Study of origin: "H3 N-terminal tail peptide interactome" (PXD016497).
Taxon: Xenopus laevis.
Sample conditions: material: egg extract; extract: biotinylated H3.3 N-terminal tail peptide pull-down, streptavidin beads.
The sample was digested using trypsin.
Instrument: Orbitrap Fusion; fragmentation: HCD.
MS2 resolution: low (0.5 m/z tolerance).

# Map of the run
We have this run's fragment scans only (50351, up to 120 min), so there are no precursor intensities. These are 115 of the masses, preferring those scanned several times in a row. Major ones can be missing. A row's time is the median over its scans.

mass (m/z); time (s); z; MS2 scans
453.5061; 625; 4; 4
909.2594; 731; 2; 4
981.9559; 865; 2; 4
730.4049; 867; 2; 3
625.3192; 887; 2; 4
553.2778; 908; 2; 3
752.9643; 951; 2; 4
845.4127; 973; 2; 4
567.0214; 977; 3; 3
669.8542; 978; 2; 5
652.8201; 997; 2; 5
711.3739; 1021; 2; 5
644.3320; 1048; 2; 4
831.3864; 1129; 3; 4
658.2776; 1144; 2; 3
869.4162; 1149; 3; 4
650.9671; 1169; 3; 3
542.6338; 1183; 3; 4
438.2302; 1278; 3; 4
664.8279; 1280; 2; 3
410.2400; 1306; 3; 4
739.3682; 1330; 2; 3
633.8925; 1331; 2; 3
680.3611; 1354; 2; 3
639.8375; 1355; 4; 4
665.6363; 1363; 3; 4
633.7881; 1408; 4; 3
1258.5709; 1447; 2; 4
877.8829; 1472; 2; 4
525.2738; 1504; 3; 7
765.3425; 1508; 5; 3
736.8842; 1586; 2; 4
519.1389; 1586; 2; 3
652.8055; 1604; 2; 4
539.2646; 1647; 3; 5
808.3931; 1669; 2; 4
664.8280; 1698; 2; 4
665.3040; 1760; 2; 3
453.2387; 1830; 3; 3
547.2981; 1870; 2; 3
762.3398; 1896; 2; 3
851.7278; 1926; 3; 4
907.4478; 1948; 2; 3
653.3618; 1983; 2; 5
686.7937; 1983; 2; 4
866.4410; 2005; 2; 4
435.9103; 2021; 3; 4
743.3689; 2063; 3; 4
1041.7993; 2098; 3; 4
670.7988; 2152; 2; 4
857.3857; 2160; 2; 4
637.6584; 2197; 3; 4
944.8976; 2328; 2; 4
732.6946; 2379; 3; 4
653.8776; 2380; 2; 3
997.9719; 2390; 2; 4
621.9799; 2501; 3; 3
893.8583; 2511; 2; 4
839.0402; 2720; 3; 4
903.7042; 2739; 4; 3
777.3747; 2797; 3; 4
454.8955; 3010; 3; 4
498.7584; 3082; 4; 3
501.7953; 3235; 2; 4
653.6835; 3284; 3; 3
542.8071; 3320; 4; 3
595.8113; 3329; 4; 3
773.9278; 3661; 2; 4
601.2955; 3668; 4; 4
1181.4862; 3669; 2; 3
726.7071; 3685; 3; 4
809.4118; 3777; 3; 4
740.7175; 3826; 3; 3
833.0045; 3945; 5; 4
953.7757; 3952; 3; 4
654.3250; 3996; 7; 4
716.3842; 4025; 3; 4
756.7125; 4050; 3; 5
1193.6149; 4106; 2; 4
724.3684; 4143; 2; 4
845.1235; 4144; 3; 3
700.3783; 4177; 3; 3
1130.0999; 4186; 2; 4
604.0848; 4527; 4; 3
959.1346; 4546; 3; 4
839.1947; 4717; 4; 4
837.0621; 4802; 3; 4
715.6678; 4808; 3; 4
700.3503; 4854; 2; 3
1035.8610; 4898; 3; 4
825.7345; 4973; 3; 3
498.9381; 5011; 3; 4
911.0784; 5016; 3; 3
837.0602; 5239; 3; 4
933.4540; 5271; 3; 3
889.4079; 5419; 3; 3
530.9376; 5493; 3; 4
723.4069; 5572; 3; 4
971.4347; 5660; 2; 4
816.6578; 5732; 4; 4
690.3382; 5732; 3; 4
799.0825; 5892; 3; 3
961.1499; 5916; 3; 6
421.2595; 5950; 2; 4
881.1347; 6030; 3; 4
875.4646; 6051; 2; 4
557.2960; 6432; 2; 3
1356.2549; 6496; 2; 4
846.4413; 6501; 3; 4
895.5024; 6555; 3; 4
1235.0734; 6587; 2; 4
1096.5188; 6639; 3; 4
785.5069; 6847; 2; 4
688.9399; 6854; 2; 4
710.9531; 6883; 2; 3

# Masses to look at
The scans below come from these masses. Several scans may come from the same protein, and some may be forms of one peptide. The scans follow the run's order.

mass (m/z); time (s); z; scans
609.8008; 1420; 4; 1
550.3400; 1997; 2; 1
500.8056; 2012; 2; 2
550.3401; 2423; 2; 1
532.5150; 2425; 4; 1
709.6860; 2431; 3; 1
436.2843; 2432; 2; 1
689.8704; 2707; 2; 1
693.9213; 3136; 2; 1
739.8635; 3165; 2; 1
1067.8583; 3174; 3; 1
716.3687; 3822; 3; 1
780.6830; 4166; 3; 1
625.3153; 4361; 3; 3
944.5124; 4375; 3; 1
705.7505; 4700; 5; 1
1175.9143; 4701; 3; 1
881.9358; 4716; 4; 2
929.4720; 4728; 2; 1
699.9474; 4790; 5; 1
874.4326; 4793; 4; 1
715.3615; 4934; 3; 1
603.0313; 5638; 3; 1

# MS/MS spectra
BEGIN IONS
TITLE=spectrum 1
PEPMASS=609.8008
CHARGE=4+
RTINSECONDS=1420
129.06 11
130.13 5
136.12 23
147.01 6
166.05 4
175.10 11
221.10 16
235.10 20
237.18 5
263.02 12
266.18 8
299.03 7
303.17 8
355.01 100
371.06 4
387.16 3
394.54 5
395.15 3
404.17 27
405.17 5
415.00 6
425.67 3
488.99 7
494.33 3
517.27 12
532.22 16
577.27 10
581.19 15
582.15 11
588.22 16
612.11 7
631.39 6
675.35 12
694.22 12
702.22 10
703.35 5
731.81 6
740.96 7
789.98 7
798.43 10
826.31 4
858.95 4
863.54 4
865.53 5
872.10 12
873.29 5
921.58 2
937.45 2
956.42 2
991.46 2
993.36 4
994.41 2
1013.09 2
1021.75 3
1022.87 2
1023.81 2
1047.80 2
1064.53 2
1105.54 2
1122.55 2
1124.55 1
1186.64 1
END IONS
Interpretation: HQEGEIFDTEKEKYAVTQQR [98%]
Ions assigned: 175.10 is y1+, 303.17 is y2+, 532.22 is y4+, 631.39 is y5+, 702.22 is y6+, 865.53 is y7+, 1122.55 is y9+, 740.96 is y12++, 798.43 is y13++, 872.10 is y14++, 1021.75 is y17++, 266.18 is b2+, 395.15 is b3+, 581.19 is b5+, 694.22 is b6+, 956.42 is b8+, 731.81 is y12-H2O++, 858.95 is b14-H2O++, 136.12 is imm. Y, 703.35 is y6+ isotope

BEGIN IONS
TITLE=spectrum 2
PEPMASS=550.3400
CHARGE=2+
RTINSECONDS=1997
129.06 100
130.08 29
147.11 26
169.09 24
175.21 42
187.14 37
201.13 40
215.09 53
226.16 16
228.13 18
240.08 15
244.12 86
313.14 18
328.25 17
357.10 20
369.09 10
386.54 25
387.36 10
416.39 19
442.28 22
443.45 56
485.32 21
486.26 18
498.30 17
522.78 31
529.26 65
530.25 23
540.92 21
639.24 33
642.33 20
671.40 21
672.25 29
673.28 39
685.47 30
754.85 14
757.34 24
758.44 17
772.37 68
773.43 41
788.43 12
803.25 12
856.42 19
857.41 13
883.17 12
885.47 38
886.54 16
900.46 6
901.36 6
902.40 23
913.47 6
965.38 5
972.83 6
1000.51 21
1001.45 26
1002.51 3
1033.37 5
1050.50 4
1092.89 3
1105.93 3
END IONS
Interpretation: VDISTVKIPK [99%]
Ions assigned: 147.11 is y1+, 244.12 is y2+, 357.10 is y3+, 485.32 is y4+, 685.47 is y6+, 772.37 is y7+, 885.47 is y8+, 443.45 is y8++, 1000.51 is y9+, 215.09 is b2+, 328.25 is b3+, 856.42 is b8+, 129.06 is y1-H2O+, 226.16 is y2-H2O+, 498.30 is b5-H2O+, 187.14 is a2+, 773.43 is y7+ isotope, 857.41 is b8+ isotope, 886.54 is y8+ isotope

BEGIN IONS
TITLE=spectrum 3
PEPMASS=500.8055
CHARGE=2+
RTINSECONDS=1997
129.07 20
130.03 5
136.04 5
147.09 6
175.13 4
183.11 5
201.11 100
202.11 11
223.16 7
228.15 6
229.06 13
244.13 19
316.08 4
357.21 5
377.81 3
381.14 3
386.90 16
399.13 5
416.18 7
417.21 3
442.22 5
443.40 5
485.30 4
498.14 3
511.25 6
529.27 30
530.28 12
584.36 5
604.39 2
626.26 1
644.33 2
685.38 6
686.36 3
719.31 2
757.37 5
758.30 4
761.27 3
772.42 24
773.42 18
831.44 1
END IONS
Compared with scan 2, this peptide measures about 99.07 Da lighter. Recurring here: scan 2's y1+, y2+, y3+, y4+, y6+ and y7+. Moved by the same mass: that scan's b3+ to 229.06 (b2+ here), b8+ to 757.37 (b7+ here).
Interpretation: DISTVKIPK [99%]
Ions assigned: 147.09 is y1+, 244.13 is y2+, 357.21 is y3+, 485.30 is y4+, 584.36 is y5+, 685.38 is y6+, 772.42 is y7+, 386.90 is y7++, 229.06 is b2+, 316.08 is b3+, 644.33 is b6+, 757.37 is b7+, 129.07 is y1-H2O+, 399.13 is b4-H2O+, 498.14 is b5-H2O+, 626.26 is b6-H2O+, 201.11 is a2+, 686.36 is y6+ isotope

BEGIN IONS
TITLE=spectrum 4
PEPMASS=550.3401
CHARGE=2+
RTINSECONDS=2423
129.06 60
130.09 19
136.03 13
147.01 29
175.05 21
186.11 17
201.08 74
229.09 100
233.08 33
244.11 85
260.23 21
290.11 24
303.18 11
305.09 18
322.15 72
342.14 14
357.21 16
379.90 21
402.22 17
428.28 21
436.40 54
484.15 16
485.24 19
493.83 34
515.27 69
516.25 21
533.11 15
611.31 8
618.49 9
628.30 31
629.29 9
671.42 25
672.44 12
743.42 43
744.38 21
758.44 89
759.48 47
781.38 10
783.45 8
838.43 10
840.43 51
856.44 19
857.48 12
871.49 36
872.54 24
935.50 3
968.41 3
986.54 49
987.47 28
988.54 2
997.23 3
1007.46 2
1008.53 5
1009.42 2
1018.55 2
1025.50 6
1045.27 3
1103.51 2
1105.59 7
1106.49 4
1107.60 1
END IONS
Interpretation: IDISSVKIPK [99%]
Ions assigned: 147.01 is y1+, 244.11 is y2+, 357.21 is y3+, 485.24 is y4+, 671.42 is y6+, 758.44 is y7+, 379.90 is y7++, 871.49 is y8+, 436.40 is y8++, 986.54 is y9+, 493.83 is y9++, 229.09 is b2+, 342.14 is b3+, 516.25 is b5+, 743.42 is b7+, 856.44 is b8+, 129.06 is y1-H2O+, 968.41 is y9-H2O+, 838.43 is b8-H2O+, 935.50 is b9-H2O+, 201.08 is a2+, 672.44 is y6+ isotope, 744.38 is b7+ isotope, 759.48 is y7+ isotope, 857.48 is b8+ isotope, 872.54 is y8+ isotope, 987.47 is y9+ isotope

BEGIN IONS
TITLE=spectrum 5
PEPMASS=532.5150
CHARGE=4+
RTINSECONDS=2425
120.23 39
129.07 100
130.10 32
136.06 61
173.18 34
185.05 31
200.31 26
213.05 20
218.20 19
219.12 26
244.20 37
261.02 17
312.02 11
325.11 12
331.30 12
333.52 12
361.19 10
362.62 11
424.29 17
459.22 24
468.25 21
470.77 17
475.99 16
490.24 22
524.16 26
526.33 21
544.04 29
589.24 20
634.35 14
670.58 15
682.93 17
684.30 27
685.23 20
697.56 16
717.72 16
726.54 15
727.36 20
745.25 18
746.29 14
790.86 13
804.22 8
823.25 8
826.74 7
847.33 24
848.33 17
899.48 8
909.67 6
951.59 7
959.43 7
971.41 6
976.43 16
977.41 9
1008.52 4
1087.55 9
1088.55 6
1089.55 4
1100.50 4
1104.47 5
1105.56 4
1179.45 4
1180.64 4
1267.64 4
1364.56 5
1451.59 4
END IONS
Interpretation: ETVFAKSPYQEYTDHLAK [99%]
Ions assigned: 218.20 is y2+, 331.30 is y3+, 468.25 is y4+, 684.30 is y6+, 847.33 is y7+, 424.29 is y7++, 976.43 is y8+, 1104.47 is y9+, 1267.64 is y10+, 634.35 is y10++, 1364.56 is y11+, 682.93 is y11++, 1451.59 is y12+, 726.54 is y12++, 790.86 is y13++, 129.07 is y1-H2O+, 959.43 is y8-NH3+, 213.05 is b2-H2O+, 312.02 is b3-H2O+, 459.22 is b4-H2O+, 745.25 is b7-H2O+, 120.23 is imm. F, 136.06 is imm. Y, 977.41 is y8+ isotope, 1105.56 is y9+ isotope

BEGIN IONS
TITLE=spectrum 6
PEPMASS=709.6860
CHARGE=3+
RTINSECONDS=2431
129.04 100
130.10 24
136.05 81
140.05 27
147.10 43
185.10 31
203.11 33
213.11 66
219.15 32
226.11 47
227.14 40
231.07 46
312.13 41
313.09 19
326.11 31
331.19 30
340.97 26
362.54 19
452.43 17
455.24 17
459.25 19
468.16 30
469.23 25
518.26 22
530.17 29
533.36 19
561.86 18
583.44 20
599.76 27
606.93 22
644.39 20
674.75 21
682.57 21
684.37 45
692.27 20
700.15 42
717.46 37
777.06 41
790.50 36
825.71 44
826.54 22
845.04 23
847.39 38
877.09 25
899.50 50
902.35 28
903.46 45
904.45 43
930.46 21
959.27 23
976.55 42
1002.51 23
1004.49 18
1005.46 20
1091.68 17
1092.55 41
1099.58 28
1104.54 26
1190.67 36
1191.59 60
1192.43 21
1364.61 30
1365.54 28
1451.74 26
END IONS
The same neutral mass as scan 5, at another charge and at about the same time. Recurring here: scan 5's y4+, y6+, y7+, y8+, y9+, y11+, y12+ and y13++.
Interpretation: ETVFAKSPYQEYTDHLAK [99%]
Ions assigned: 147.10 is y1+, 331.19 is y3+, 468.16 is y4+, 583.44 is y5+, 684.37 is y6+, 847.39 is y7+, 976.55 is y8+, 1104.54 is y9+, 1364.61 is y11+, 1451.74 is y12+, 790.50 is y13++, 825.71 is y14++, 899.50 is y15++, 231.07 is b2+, 599.76 is b15+++, 129.04 is y1-H2O+, 213.11 is b2-H2O+, 312.13 is b3-H2O+, 459.25 is b4-H2O+, 530.17 is b5-H2O+, 1005.46 is b9-H2O+, 203.11 is a2+, 136.05 is imm. Y, 1365.54 is y11+ isotope

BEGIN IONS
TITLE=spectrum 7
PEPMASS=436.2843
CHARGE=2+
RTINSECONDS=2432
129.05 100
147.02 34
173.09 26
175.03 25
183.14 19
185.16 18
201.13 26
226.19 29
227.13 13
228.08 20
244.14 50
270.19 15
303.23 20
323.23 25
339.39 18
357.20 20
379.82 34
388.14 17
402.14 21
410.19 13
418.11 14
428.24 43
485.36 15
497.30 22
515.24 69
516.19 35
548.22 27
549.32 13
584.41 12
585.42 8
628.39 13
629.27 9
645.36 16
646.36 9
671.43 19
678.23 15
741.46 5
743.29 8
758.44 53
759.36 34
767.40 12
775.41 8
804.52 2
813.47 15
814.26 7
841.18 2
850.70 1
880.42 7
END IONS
Compared with scan 4, the neutral mass is about 228.11 Da lighter. Recurring here: that scan's y1+, y2+, y3+, y4+, y6+, y7+ and y7++. Shifted by that mass: scan 4's b7+ to 515.24 (b5+ here), b8+ to 628.39 (b6+ here).
Interpretation: ISSVKIPK [99%]
Ions assigned: 147.02 is y1+, 244.14 is y2+, 357.20 is y3+, 485.36 is y4+, 584.41 is y5+, 671.43 is y6+, 758.44 is y7+, 379.82 is y7++, 201.13 is b2+, 515.24 is b5+, 628.39 is b6+, 129.05 is y1-H2O+, 226.19 is y2-H2O+, 741.46 is y7-NH3+, 183.14 is b2-H2O+, 270.19 is b3-H2O+, 497.30 is b5-H2O+, 173.09 is a2+, 428.24 is p-NH3++

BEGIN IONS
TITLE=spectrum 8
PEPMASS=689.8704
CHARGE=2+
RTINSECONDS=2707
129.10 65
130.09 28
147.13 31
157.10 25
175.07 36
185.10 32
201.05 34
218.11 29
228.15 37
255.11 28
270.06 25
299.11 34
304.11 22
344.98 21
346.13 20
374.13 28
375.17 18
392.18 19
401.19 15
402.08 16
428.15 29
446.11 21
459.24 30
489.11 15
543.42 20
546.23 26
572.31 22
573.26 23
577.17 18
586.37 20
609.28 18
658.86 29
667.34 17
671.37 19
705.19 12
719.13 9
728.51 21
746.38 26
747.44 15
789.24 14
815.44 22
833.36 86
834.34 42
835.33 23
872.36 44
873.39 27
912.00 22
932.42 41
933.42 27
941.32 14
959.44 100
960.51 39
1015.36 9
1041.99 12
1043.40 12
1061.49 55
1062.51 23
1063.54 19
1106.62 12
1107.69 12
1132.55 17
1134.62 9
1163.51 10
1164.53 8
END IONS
Interpretation: GGTGFSGSGVLLQAK [99%]
Ions assigned: 147.13 is y1+, 218.11 is y2+, 459.24 is y4+, 572.31 is y5+, 671.37 is y6+, 728.51 is y7+, 815.44 is y8+, 872.36 is y9+, 959.44 is y10+, 1106.62 is y11+, 1163.51 is y12+, 129.10 is y1-H2O+, 255.11 is b4-H2O+, 402.08 is b5-H2O+, 489.11 is b6-H2O+, 546.23 is b7-H2O+, 789.24 is b10-H2O+, 1015.36 is b12-H2O+, 392.18 is a5+, 873.39 is y9+ isotope, 960.51 is y10+ isotope, 1164.53 is y12+ isotope

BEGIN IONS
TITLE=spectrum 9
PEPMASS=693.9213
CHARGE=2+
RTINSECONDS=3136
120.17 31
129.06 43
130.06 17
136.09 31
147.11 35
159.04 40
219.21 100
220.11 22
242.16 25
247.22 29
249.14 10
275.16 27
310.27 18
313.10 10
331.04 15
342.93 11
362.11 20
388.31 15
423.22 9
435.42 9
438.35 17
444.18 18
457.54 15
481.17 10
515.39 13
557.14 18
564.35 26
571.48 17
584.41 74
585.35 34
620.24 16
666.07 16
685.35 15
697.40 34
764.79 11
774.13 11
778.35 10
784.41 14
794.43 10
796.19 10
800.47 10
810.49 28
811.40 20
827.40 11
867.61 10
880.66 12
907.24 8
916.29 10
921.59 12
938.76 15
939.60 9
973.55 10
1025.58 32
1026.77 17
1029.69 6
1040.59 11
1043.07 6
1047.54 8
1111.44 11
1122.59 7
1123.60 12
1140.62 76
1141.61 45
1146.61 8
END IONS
Interpretation: FVDSQLLPVIKK [99%]
Ions assigned: 147.11 is y1+, 275.16 is y2+, 388.31 is y3+, 584.41 is y5+, 697.40 is y6+, 810.49 is y7+, 1025.58 is y9+, 1140.62 is y10+, 247.22 is b2+, 362.11 is b3+, 129.06 is y1-H2O+, 921.59 is y8-NH3+, 1122.59 is y10-H2O+, 1123.60 is y10-NH3+, 219.21 is a2+, 585.35 is y5+ isotope, 1026.77 is y9+ isotope, 1141.61 is y10+ isotope

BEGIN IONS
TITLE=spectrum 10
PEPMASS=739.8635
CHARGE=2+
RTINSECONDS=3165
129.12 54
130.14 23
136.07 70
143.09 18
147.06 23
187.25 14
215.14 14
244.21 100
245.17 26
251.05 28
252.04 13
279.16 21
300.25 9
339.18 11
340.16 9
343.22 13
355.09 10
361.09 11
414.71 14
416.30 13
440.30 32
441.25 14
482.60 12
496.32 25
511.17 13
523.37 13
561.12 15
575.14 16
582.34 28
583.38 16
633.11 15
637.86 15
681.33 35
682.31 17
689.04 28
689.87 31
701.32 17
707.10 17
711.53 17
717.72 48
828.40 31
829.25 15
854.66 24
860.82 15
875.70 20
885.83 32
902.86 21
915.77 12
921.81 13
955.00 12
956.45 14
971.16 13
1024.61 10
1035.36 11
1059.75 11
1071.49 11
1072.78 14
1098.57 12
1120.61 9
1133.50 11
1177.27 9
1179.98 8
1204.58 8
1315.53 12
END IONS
Interpretation: YDEDQFVAAPVPK [99%]
Ions assigned: 147.06 is y1+, 244.21 is y2+, 343.22 is y3+, 440.30 is y4+, 511.17 is y5+, 582.34 is y6+, 681.33 is y7+, 828.40 is y8+, 414.71 is y8++, 956.45 is y9+, 1071.49 is y10+, 279.16 is b2+, 523.37 is b4+, 129.12 is y1-H2O+, 633.11 is b5-H2O+, 251.05 is a2+, 1315.53 is y12+ or b12-NH3+, 682.31 is y7+ isotope, 829.25 is y8+ isotope

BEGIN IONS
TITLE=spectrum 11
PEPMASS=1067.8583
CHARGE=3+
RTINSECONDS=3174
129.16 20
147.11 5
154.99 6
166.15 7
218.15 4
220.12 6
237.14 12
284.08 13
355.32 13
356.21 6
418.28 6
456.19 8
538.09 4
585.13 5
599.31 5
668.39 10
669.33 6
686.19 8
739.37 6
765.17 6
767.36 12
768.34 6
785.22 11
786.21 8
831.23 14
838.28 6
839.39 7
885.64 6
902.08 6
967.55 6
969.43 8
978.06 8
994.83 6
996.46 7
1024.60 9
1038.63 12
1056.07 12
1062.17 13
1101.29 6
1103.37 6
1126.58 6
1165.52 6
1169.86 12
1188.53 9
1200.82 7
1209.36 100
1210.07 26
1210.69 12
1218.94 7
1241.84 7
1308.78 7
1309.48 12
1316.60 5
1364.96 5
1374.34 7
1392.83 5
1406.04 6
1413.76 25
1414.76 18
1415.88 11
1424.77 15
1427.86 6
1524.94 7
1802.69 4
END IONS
Interpretation: PGEATETVPAAEQELHQPQVESEGAVVAEAK [99%]
Ions assigned: 147.11 is y1+, 218.15 is y2+, 418.28 is y4+, 1188.53 is y12+, 1316.60 is y13+, 1413.76 is y14+, 1209.36 is y23++, 1309.48 is y25++, 154.99 is b2+, 284.08 is b3+, 355.32 is b4+, 456.19 is b5+, 585.13 is b6+, 686.19 is b7+, 785.22 is b8+, 1024.60 is b11+, 1392.83 is b27++, 129.16 is y1-H2O+, 599.31 is y6-NH3+, 668.39 is b7-H2O+, 767.36 is b8-H2O+, 996.46 is a11+, 831.23 is b16++ or y16-H2O++, 1062.17 is p-H2O+++, 768.34 is b8-H2O+ isotope, 1414.76 is y14+ isotope

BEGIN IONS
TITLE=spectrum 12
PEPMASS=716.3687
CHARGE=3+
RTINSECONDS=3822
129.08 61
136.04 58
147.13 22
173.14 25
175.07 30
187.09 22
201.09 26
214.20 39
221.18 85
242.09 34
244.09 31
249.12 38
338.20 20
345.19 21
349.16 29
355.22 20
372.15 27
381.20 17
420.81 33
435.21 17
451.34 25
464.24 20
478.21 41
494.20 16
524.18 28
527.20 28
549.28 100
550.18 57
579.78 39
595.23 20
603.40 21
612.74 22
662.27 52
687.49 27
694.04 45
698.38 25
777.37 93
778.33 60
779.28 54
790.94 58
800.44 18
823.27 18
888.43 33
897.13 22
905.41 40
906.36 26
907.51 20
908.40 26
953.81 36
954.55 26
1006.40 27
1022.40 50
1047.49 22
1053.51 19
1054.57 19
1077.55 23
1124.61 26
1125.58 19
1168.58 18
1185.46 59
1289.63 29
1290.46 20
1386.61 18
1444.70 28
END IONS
Interpretation: QLIIVHGPPDATQDLAEACR [99%]
Ions assigned: 175.07 is y1+, 349.16 is y3+, 478.21 is y4+, 549.28 is y5+, 662.27 is y6+, 777.37 is y7+, 905.41 is y8+, 1006.40 is y9+, 1077.55 is y10+, 1289.63 is y12+, 1386.61 is y13+, 694.04 is y13++, 790.94 is y15++, 897.13 is y17++, 953.81 is y18++, 242.09 is b2+, 355.22 is b3+, 381.20 is b7++, 338.20 is b3-NH3+, 451.34 is b4-NH3+, 687.49 is b6-NH3+, 1124.61 is b11-NH3+, 612.74 is b12-H2O++, 214.20 is a2+, 778.33 is y7+ isotope, 906.36 is y8+ isotope, 1125.58 is b11-NH3+ isotope, 1290.46 is y12+ isotope

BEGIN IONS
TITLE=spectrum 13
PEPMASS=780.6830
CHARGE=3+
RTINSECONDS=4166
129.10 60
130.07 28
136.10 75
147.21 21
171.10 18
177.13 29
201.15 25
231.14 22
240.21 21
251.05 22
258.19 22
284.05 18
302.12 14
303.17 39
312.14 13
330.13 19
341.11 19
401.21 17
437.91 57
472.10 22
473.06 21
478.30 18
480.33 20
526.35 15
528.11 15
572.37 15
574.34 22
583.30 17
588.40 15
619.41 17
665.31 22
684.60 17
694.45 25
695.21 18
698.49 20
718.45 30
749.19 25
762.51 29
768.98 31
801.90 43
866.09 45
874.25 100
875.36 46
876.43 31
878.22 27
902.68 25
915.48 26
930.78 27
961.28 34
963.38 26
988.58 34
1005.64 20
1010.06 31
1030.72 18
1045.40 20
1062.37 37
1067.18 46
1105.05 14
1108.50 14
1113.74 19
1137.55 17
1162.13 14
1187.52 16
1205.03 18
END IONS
Interpretation: AAEEAFVSDVEETSPGTEWER isolated at M+1 [90%]
Ions assigned: 874.25 is y7+, 437.91 is y7++, 961.28 is y8+, 1062.37 is y9+, 401.21 is b4+, 472.10 is b5+, 1045.40 is y9-NH3+, 619.41 is y4+ or b6+, 875.36 is y7+ isotope

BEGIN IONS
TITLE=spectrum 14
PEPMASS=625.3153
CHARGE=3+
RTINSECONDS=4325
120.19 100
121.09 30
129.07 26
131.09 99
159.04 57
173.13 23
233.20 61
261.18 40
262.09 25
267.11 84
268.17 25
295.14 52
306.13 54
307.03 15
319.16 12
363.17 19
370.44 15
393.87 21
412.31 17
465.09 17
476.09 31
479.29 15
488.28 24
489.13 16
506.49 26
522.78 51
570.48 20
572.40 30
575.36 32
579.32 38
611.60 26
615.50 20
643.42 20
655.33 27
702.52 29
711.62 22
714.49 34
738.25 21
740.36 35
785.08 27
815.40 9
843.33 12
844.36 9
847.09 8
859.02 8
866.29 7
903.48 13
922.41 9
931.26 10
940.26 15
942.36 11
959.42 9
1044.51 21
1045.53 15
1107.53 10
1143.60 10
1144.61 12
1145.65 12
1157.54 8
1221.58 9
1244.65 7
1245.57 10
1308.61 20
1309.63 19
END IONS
Interpretation: SAFFLSNGM(+15.99)YPHKLVF [99%]
Ions assigned: 506.49 is y4+, 643.42 is y5+, 740.36 is y6+, 903.48 is y7+, 1107.53 is y9+, 1221.58 is y10+, 611.60 is y10++, 1308.61 is y11+, 711.62 is y12++, 785.08 is y13++, 159.04 is b2+, 306.13 is b3+, 570.48 is b15+++, 488.28 is y4-H2O+, 702.52 is y12-H2O++, 131.09 is a2+, 120.19 is imm. F, 1309.63 is y11+ isotope

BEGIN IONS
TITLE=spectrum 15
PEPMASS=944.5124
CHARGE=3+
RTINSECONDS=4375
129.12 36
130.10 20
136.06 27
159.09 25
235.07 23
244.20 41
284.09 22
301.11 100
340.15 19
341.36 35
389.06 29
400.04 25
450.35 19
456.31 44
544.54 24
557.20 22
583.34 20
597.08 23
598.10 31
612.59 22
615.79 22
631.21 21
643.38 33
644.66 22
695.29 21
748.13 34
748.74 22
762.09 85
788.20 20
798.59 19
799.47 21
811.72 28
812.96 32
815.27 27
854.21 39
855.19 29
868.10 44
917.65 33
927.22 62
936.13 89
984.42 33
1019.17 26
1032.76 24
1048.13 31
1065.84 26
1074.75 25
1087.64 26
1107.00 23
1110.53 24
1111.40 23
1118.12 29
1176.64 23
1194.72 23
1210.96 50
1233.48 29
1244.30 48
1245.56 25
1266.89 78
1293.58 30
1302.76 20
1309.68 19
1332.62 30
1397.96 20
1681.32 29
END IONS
Interpretation: YHVEVNRVPAGNWVLIEGVDQPIVK [99%]
Ions assigned: 456.31 is y4+, 798.59 is y7+, 984.42 is y9+, 1210.96 is y11+, 1309.68 is y12+, 748.13 is y13++, 917.65 is y17++, 301.11 is b2+, 583.34 is b10++, 762.09 is b13++, 868.10 is b15++, 1293.58 is b23++, 129.12 is y1-H2O+, 341.36 is y3-H2O+, 400.04 is b3+ or y7++, 811.72 is b14++ or y22+++, 136.06 is imm. Y, 159.09 is imm. W

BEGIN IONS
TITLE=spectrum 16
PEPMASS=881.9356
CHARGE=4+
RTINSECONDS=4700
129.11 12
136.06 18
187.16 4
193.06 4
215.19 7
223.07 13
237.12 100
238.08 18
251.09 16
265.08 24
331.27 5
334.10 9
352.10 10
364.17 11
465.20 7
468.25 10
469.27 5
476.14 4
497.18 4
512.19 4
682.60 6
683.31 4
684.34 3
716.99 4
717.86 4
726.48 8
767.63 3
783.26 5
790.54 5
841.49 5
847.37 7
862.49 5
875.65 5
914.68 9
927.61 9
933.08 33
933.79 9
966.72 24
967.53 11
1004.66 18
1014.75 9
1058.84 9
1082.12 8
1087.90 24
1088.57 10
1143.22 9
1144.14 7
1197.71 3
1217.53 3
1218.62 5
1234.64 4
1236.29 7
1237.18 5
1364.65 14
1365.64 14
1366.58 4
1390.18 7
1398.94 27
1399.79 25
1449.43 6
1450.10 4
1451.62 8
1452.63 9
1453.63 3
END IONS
Interpretation: TYSYLTPDLWKETVFTKSPYQEYTDHLAK [99%]
Ions assigned: 331.27 is y3+, 468.25 is y4+, 847.37 is y7+, 1364.65 is y11+, 1451.62 is y12+, 726.48 is y12++, 790.54 is y13++, 914.68 is y15++, 1014.75 is y17++, 1143.22 is y19++, 1236.29 is y20++, 1398.94 is y23++, 933.08 is y23+++, 1449.43 is y24++, 966.72 is y24+++, 1058.84 is y26+++, 1087.90 is y27+++, 265.08 is b2+, 352.10 is b3+, 129.11 is y1-H2O+, 334.10 is b3-H2O+, 497.18 is b4-H2O+, 237.12 is a2+, 136.06 is imm. Y, 1365.64 is y11+ isotope, 1452.63 is y12+ isotope

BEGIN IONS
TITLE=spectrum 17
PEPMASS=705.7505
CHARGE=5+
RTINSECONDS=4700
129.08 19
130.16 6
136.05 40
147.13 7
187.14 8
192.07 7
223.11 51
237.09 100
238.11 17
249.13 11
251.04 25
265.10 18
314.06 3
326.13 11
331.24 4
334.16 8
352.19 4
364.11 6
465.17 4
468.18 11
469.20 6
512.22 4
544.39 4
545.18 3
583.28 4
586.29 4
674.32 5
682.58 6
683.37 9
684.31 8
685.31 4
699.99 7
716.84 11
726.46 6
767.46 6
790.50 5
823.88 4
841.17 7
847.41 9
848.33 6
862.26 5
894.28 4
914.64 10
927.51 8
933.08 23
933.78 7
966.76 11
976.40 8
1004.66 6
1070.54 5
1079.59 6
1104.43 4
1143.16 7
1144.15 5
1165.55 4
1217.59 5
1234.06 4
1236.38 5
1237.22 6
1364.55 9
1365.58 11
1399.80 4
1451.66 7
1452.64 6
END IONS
Same neutral mass as scan 16, at another charge and at about the same time. Shared peaks include that scan's y11+, y12+, y12++, y13++, y15++, y19++, y23+++ and y24+++.
Interpretation: TYSYLTPDLWKETVFTKSPYQEYTDHLAK [99%]
Ions assigned: 147.13 is y1+, 331.24 is y3+, 468.18 is y4+, 583.28 is y5+, 847.41 is y7+, 976.40 is y8+, 1104.43 is y9+, 1364.55 is y11+, 1451.66 is y12+, 726.46 is y12++, 790.50 is y13++, 914.64 is y15++, 1143.16 is y19++, 933.08 is y23+++, 966.76 is y24+++, 265.10 is b2+, 352.19 is b3+, 129.08 is y1-H2O+, 334.16 is b3-H2O+, 237.09 is a2+, 136.05 is imm. Y, 1452.64 is y12+ isotope

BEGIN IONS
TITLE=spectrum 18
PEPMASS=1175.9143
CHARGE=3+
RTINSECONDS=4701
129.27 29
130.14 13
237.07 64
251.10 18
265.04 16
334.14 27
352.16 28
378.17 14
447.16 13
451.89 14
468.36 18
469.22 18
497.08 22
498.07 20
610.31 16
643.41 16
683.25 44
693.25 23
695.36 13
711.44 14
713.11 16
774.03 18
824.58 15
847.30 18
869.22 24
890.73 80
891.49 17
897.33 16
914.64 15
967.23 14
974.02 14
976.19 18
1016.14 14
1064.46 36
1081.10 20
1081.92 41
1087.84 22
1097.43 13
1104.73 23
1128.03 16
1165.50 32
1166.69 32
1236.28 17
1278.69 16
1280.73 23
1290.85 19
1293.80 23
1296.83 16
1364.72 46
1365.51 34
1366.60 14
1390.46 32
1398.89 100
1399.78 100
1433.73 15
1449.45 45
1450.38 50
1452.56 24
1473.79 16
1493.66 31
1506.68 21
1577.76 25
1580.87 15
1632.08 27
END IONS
Interpretation: TYSYLTPDLWKETVFTKSPYQEYTDHLAK isolated at M+1 [90%]
Ions assigned: 468.36 is y4+, 847.30 is y7+, 1104.73 is y9+, 1364.72 is y11+, 683.25 is y11++, 643.41 is y16+++, 1236.28 is y20++, 824.58 is y20+++, 1398.89 is y23++, 1449.45 is y24++, 1087.84 is y27+++, 265.04 is b2+, 352.16 is b3+, 1081.10 is b18++, 129.27 is y1-H2O+, 1433.73 is y12-H2O+, 334.14 is b3-H2O+, 711.44 is b6-H2O+, 1580.87 is b13-H2O+, 237.07 is a2+, 610.31 is b5-H2O+ or y15+++

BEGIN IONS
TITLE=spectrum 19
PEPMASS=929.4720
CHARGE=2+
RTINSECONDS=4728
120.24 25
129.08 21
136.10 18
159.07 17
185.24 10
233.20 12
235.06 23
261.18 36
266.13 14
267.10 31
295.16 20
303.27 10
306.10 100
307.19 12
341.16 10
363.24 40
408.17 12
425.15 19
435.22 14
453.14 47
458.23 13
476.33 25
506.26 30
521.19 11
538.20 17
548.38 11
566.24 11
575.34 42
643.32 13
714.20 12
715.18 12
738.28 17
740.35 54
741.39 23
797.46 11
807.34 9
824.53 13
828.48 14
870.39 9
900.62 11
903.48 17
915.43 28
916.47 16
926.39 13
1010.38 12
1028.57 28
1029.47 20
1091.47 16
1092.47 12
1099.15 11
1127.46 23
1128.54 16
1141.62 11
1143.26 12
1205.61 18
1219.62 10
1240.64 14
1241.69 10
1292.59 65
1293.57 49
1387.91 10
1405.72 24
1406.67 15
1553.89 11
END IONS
Against scan 14, this peptide measures about 15.99 Da lighter. The peaks in common include that scan's b2+, b3+, y4+, y5+, y6+ and y7+. Shifted by that mass: scan 14's y9+ to 1091.47, y10+ to 1205.61, y11+ to 1292.59.
Interpretation: SAFFLSNGMYPHKLVF [99%]
Ions assigned: 506.26 is y4+, 643.32 is y5+, 740.35 is y6+, 903.48 is y7+, 1091.47 is y9+, 1205.61 is y10+, 1292.59 is y11+, 1405.72 is y12+, 159.07 is b2+, 306.10 is b3+, 453.14 is b4+, 566.24 is b5+, 797.46 is b14++, 435.22 is b4-H2O+, 548.38 is b5-H2O+, 807.34 is b8-NH3+, 425.15 is a4+, 538.20 is a5+, 136.10 is imm. Y, 741.39 is y6+ isotope, 1092.47 is y9+ isotope, 1293.57 is y11+ isotope, 1406.67 is y12+ isotope

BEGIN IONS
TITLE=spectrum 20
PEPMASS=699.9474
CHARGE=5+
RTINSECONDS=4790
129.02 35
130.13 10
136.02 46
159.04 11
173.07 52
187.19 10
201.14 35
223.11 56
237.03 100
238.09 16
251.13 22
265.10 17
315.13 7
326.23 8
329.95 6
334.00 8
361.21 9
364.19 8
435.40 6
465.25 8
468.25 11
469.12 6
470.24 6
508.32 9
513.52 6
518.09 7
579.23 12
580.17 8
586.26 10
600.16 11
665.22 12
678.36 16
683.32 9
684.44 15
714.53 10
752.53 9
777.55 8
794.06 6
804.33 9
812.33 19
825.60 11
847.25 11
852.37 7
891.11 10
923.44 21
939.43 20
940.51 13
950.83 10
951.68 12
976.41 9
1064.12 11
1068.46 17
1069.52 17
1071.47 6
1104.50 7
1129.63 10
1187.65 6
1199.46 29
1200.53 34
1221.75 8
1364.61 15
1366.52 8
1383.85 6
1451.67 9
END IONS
Interpretation: TYSYLTPDLWKETVFAKSPYQEYTDHLAK isolated at M+1 [98%]
Ions assigned: 468.25 is y4+, 684.44 is y6+, 847.25 is y7+, 976.41 is y8+, 1104.50 is y9+, 1364.61 is y11+, 1451.67 is y12+, 1064.12 is y18++, 752.53 is y19+++, 852.37 is y21+++, 1383.85 is y23++, 265.10 is b2+, 129.02 is y1-H2O+, 201.14 is y2-NH3+, 237.03 is a2+, 600.16 is y15+++ or a5+, 923.44 is b8-H2O+ or b15++, 136.02 is imm. Y, 159.04 is imm. W

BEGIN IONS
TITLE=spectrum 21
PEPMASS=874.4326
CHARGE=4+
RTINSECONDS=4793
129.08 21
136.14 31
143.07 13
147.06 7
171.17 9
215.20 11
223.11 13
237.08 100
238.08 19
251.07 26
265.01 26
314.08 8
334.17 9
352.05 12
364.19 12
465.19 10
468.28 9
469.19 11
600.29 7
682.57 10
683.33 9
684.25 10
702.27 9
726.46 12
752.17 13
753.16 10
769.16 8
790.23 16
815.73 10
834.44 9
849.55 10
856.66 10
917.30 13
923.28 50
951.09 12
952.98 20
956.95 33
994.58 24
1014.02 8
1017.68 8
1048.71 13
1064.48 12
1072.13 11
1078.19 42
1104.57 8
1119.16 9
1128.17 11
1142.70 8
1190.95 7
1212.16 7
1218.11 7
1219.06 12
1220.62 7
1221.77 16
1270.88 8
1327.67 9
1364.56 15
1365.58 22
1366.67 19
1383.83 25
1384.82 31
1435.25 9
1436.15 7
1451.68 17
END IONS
Against scan 6, this peptide measures about 1367.67 Da heavier. The peaks in common include scan 6's y1+, y4+, y6+, y9+, y11+ and y12+.
Interpretation: TYSYLTPDLWKETVFAKSPYQEYTDHLAK [99%]
Ions assigned: 147.06 is y1+, 468.28 is y4+, 684.25 is y6+, 1104.57 is y9+, 1364.56 is y11+, 1451.68 is y12+, 726.46 is y12++, 1064.48 is y18++, 1128.17 is y19++, 1383.83 is y23++, 956.95 is y24+++, 1048.71 is y26+++, 265.01 is b2+, 352.05 is b3+, 849.55 is b14++, 129.08 is y1-H2O+, 314.08 is y3-NH3+, 1119.16 is y19-H2O++, 1212.16 is y20-H2O++, 237.08 is a2+, 923.28 is b15++ or b8-H2O+, 136.14 is imm. Y

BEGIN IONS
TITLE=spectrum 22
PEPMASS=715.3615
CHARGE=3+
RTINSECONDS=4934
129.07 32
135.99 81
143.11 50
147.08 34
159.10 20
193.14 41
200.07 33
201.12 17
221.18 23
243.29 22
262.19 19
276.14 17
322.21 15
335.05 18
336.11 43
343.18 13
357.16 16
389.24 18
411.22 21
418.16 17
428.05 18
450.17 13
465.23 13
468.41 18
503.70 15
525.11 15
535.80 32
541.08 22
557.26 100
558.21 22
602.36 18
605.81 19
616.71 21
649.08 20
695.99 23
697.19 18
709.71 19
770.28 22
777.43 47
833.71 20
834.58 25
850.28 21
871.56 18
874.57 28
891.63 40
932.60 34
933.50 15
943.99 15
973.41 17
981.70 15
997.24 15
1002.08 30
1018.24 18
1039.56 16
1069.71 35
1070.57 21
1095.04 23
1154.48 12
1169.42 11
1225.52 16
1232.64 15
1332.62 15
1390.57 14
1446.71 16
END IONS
Interpretation: AAGYDLYSAYHYVIPALEK [99%]
Ions assigned: 147.08 is y1+, 276.14 is y2+, 389.24 is y3+, 557.26 is y5+, 932.60 is y8+, 1069.71 is y9+, 535.80 is y9++, 1232.64 is y10+, 616.71 is y10++, 695.99 is y12++, 777.43 is y13++, 891.63 is y15++, 973.41 is y16++, 649.08 is y16+++, 143.11 is b2+, 200.07 is b3+, 129.07 is y1-H2O+, 450.17 is a5+, 709.71 is p-H2O+++, 135.99 is imm. Y, 558.21 is y5+ isotope, 933.50 is y8+ isotope, 1070.57 is y9+ isotope

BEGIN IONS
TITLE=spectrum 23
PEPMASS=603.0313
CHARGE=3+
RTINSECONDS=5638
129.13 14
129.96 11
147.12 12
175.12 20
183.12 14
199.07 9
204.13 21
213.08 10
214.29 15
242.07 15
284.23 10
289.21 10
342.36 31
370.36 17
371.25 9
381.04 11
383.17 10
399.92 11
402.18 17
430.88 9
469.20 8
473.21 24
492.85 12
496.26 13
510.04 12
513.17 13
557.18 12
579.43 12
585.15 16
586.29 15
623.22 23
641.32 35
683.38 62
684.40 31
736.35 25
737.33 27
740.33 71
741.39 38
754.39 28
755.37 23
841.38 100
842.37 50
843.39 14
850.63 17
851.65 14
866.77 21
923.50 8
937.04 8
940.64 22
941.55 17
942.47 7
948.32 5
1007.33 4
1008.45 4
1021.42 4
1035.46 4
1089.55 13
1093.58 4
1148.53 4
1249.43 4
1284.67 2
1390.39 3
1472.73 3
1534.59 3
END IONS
Interpretation: QLQTGLLLVTGPLAINR [99%]
Ions assigned: 175.12 is y1+, 289.21 is y2+, 402.18 is y3+, 473.21 is y4+, 586.29 is y5+, 683.38 is y6+, 342.36 is y6++, 740.33 is y7+, 841.38 is y8+, 940.64 is y9+, 242.07 is b2+, 641.32 is b6+, 754.39 is b7+, 923.50 is y9-NH3+, 623.22 is b6-H2O+, 736.35 is b7-H2O+, 737.33 is b7-NH3+, 684.40 is y6+ isotope, 741.39 is y7+ isotope, 842.37 is y8+ isotope

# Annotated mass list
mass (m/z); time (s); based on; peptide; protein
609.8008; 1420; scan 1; HQEGEIFDTEKEKYAVTQQR; rpl6.L
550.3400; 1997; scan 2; VDISTVKIPK; a variant or close relative of rpl6.L
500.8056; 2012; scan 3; DISTVKIPK; a variant or close relative of rpl6.L
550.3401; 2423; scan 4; IDISSVKIPK; rpl6.L
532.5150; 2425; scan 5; ETVFAKSPYQEYTDHLAK; rps2.L
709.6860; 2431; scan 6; ETVFAKSPYQEYTDHLAK; rps2.L
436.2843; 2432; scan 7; ISSVKIPK; rpl6.L
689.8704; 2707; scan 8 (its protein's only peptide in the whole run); GGTGFSGSGVLLQAK; nosip (rests on one peptide)
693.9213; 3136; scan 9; FVDSQLLPVIKK; rpl6.L
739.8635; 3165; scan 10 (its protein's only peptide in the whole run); YDEDQFVAAPVPK; Phytanoyl-CoA dioxygenase domain-containing protein 1-like (A0A8J1LI06) (rests on one peptide)
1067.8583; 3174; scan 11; PGEATETVPAAEQELHQPQVESEGAVVAEAK; a variant or close relative of naca
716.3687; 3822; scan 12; QLIIVHGPPDATQDLAEACR; cpsf2
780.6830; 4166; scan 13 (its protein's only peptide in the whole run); AAEEAFVSDVEETSPGTEWER isolated at M+1; clta.L (rests on one peptide)
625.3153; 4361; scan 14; SAFFLSNGM(+15.99)YPHKLVF; rpl6.L
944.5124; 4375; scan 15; YHVEVNRVPAGNWVLIEGVDQPIVK; a variant or close relative of eftud2.L
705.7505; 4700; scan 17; TYSYLTPDLWKETVFTKSPYQEYTDHLAK; a variant or close relative of rps2.L
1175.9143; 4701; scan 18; TYSYLTPDLWKETVFTKSPYQEYTDHLAK isolated at M+1; a variant or close relative of rps2.L
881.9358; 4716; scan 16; TYSYLTPDLWKETVFTKSPYQEYTDHLAK; a variant or close relative of rps2.L
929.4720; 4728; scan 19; SAFFLSNGMYPHKLVF; rpl6.L
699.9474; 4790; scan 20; TYSYLTPDLWKETVFAKSPYQEYTDHLAK isolated at M+1; rps2.L
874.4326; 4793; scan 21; TYSYLTPDLWKETVFAKSPYQEYTDHLAK; rps2.L
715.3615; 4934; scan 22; AAGYDLYSAYHYVIPALEK; Deoxyuridine 5'-triphosphate nucleotidohydrolase (A0A974DES1)
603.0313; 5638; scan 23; QLQTGLLLVTGPLAINR; rpl6.L

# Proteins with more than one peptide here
- Scans 1, 2, 3, 4, 7, 9, 14, 19 and 23: 8 peptides of 60S ribosomal protein L6 (rpl6.L, A0A1L8I1W4) or of its close relatives.
- Scans 5, 6, 16, 17, 18, 20 and 21: 3 peptides of Small ribosomal subunit protein uS5 (rps2.L, Q7T0R9) or of its close relatives.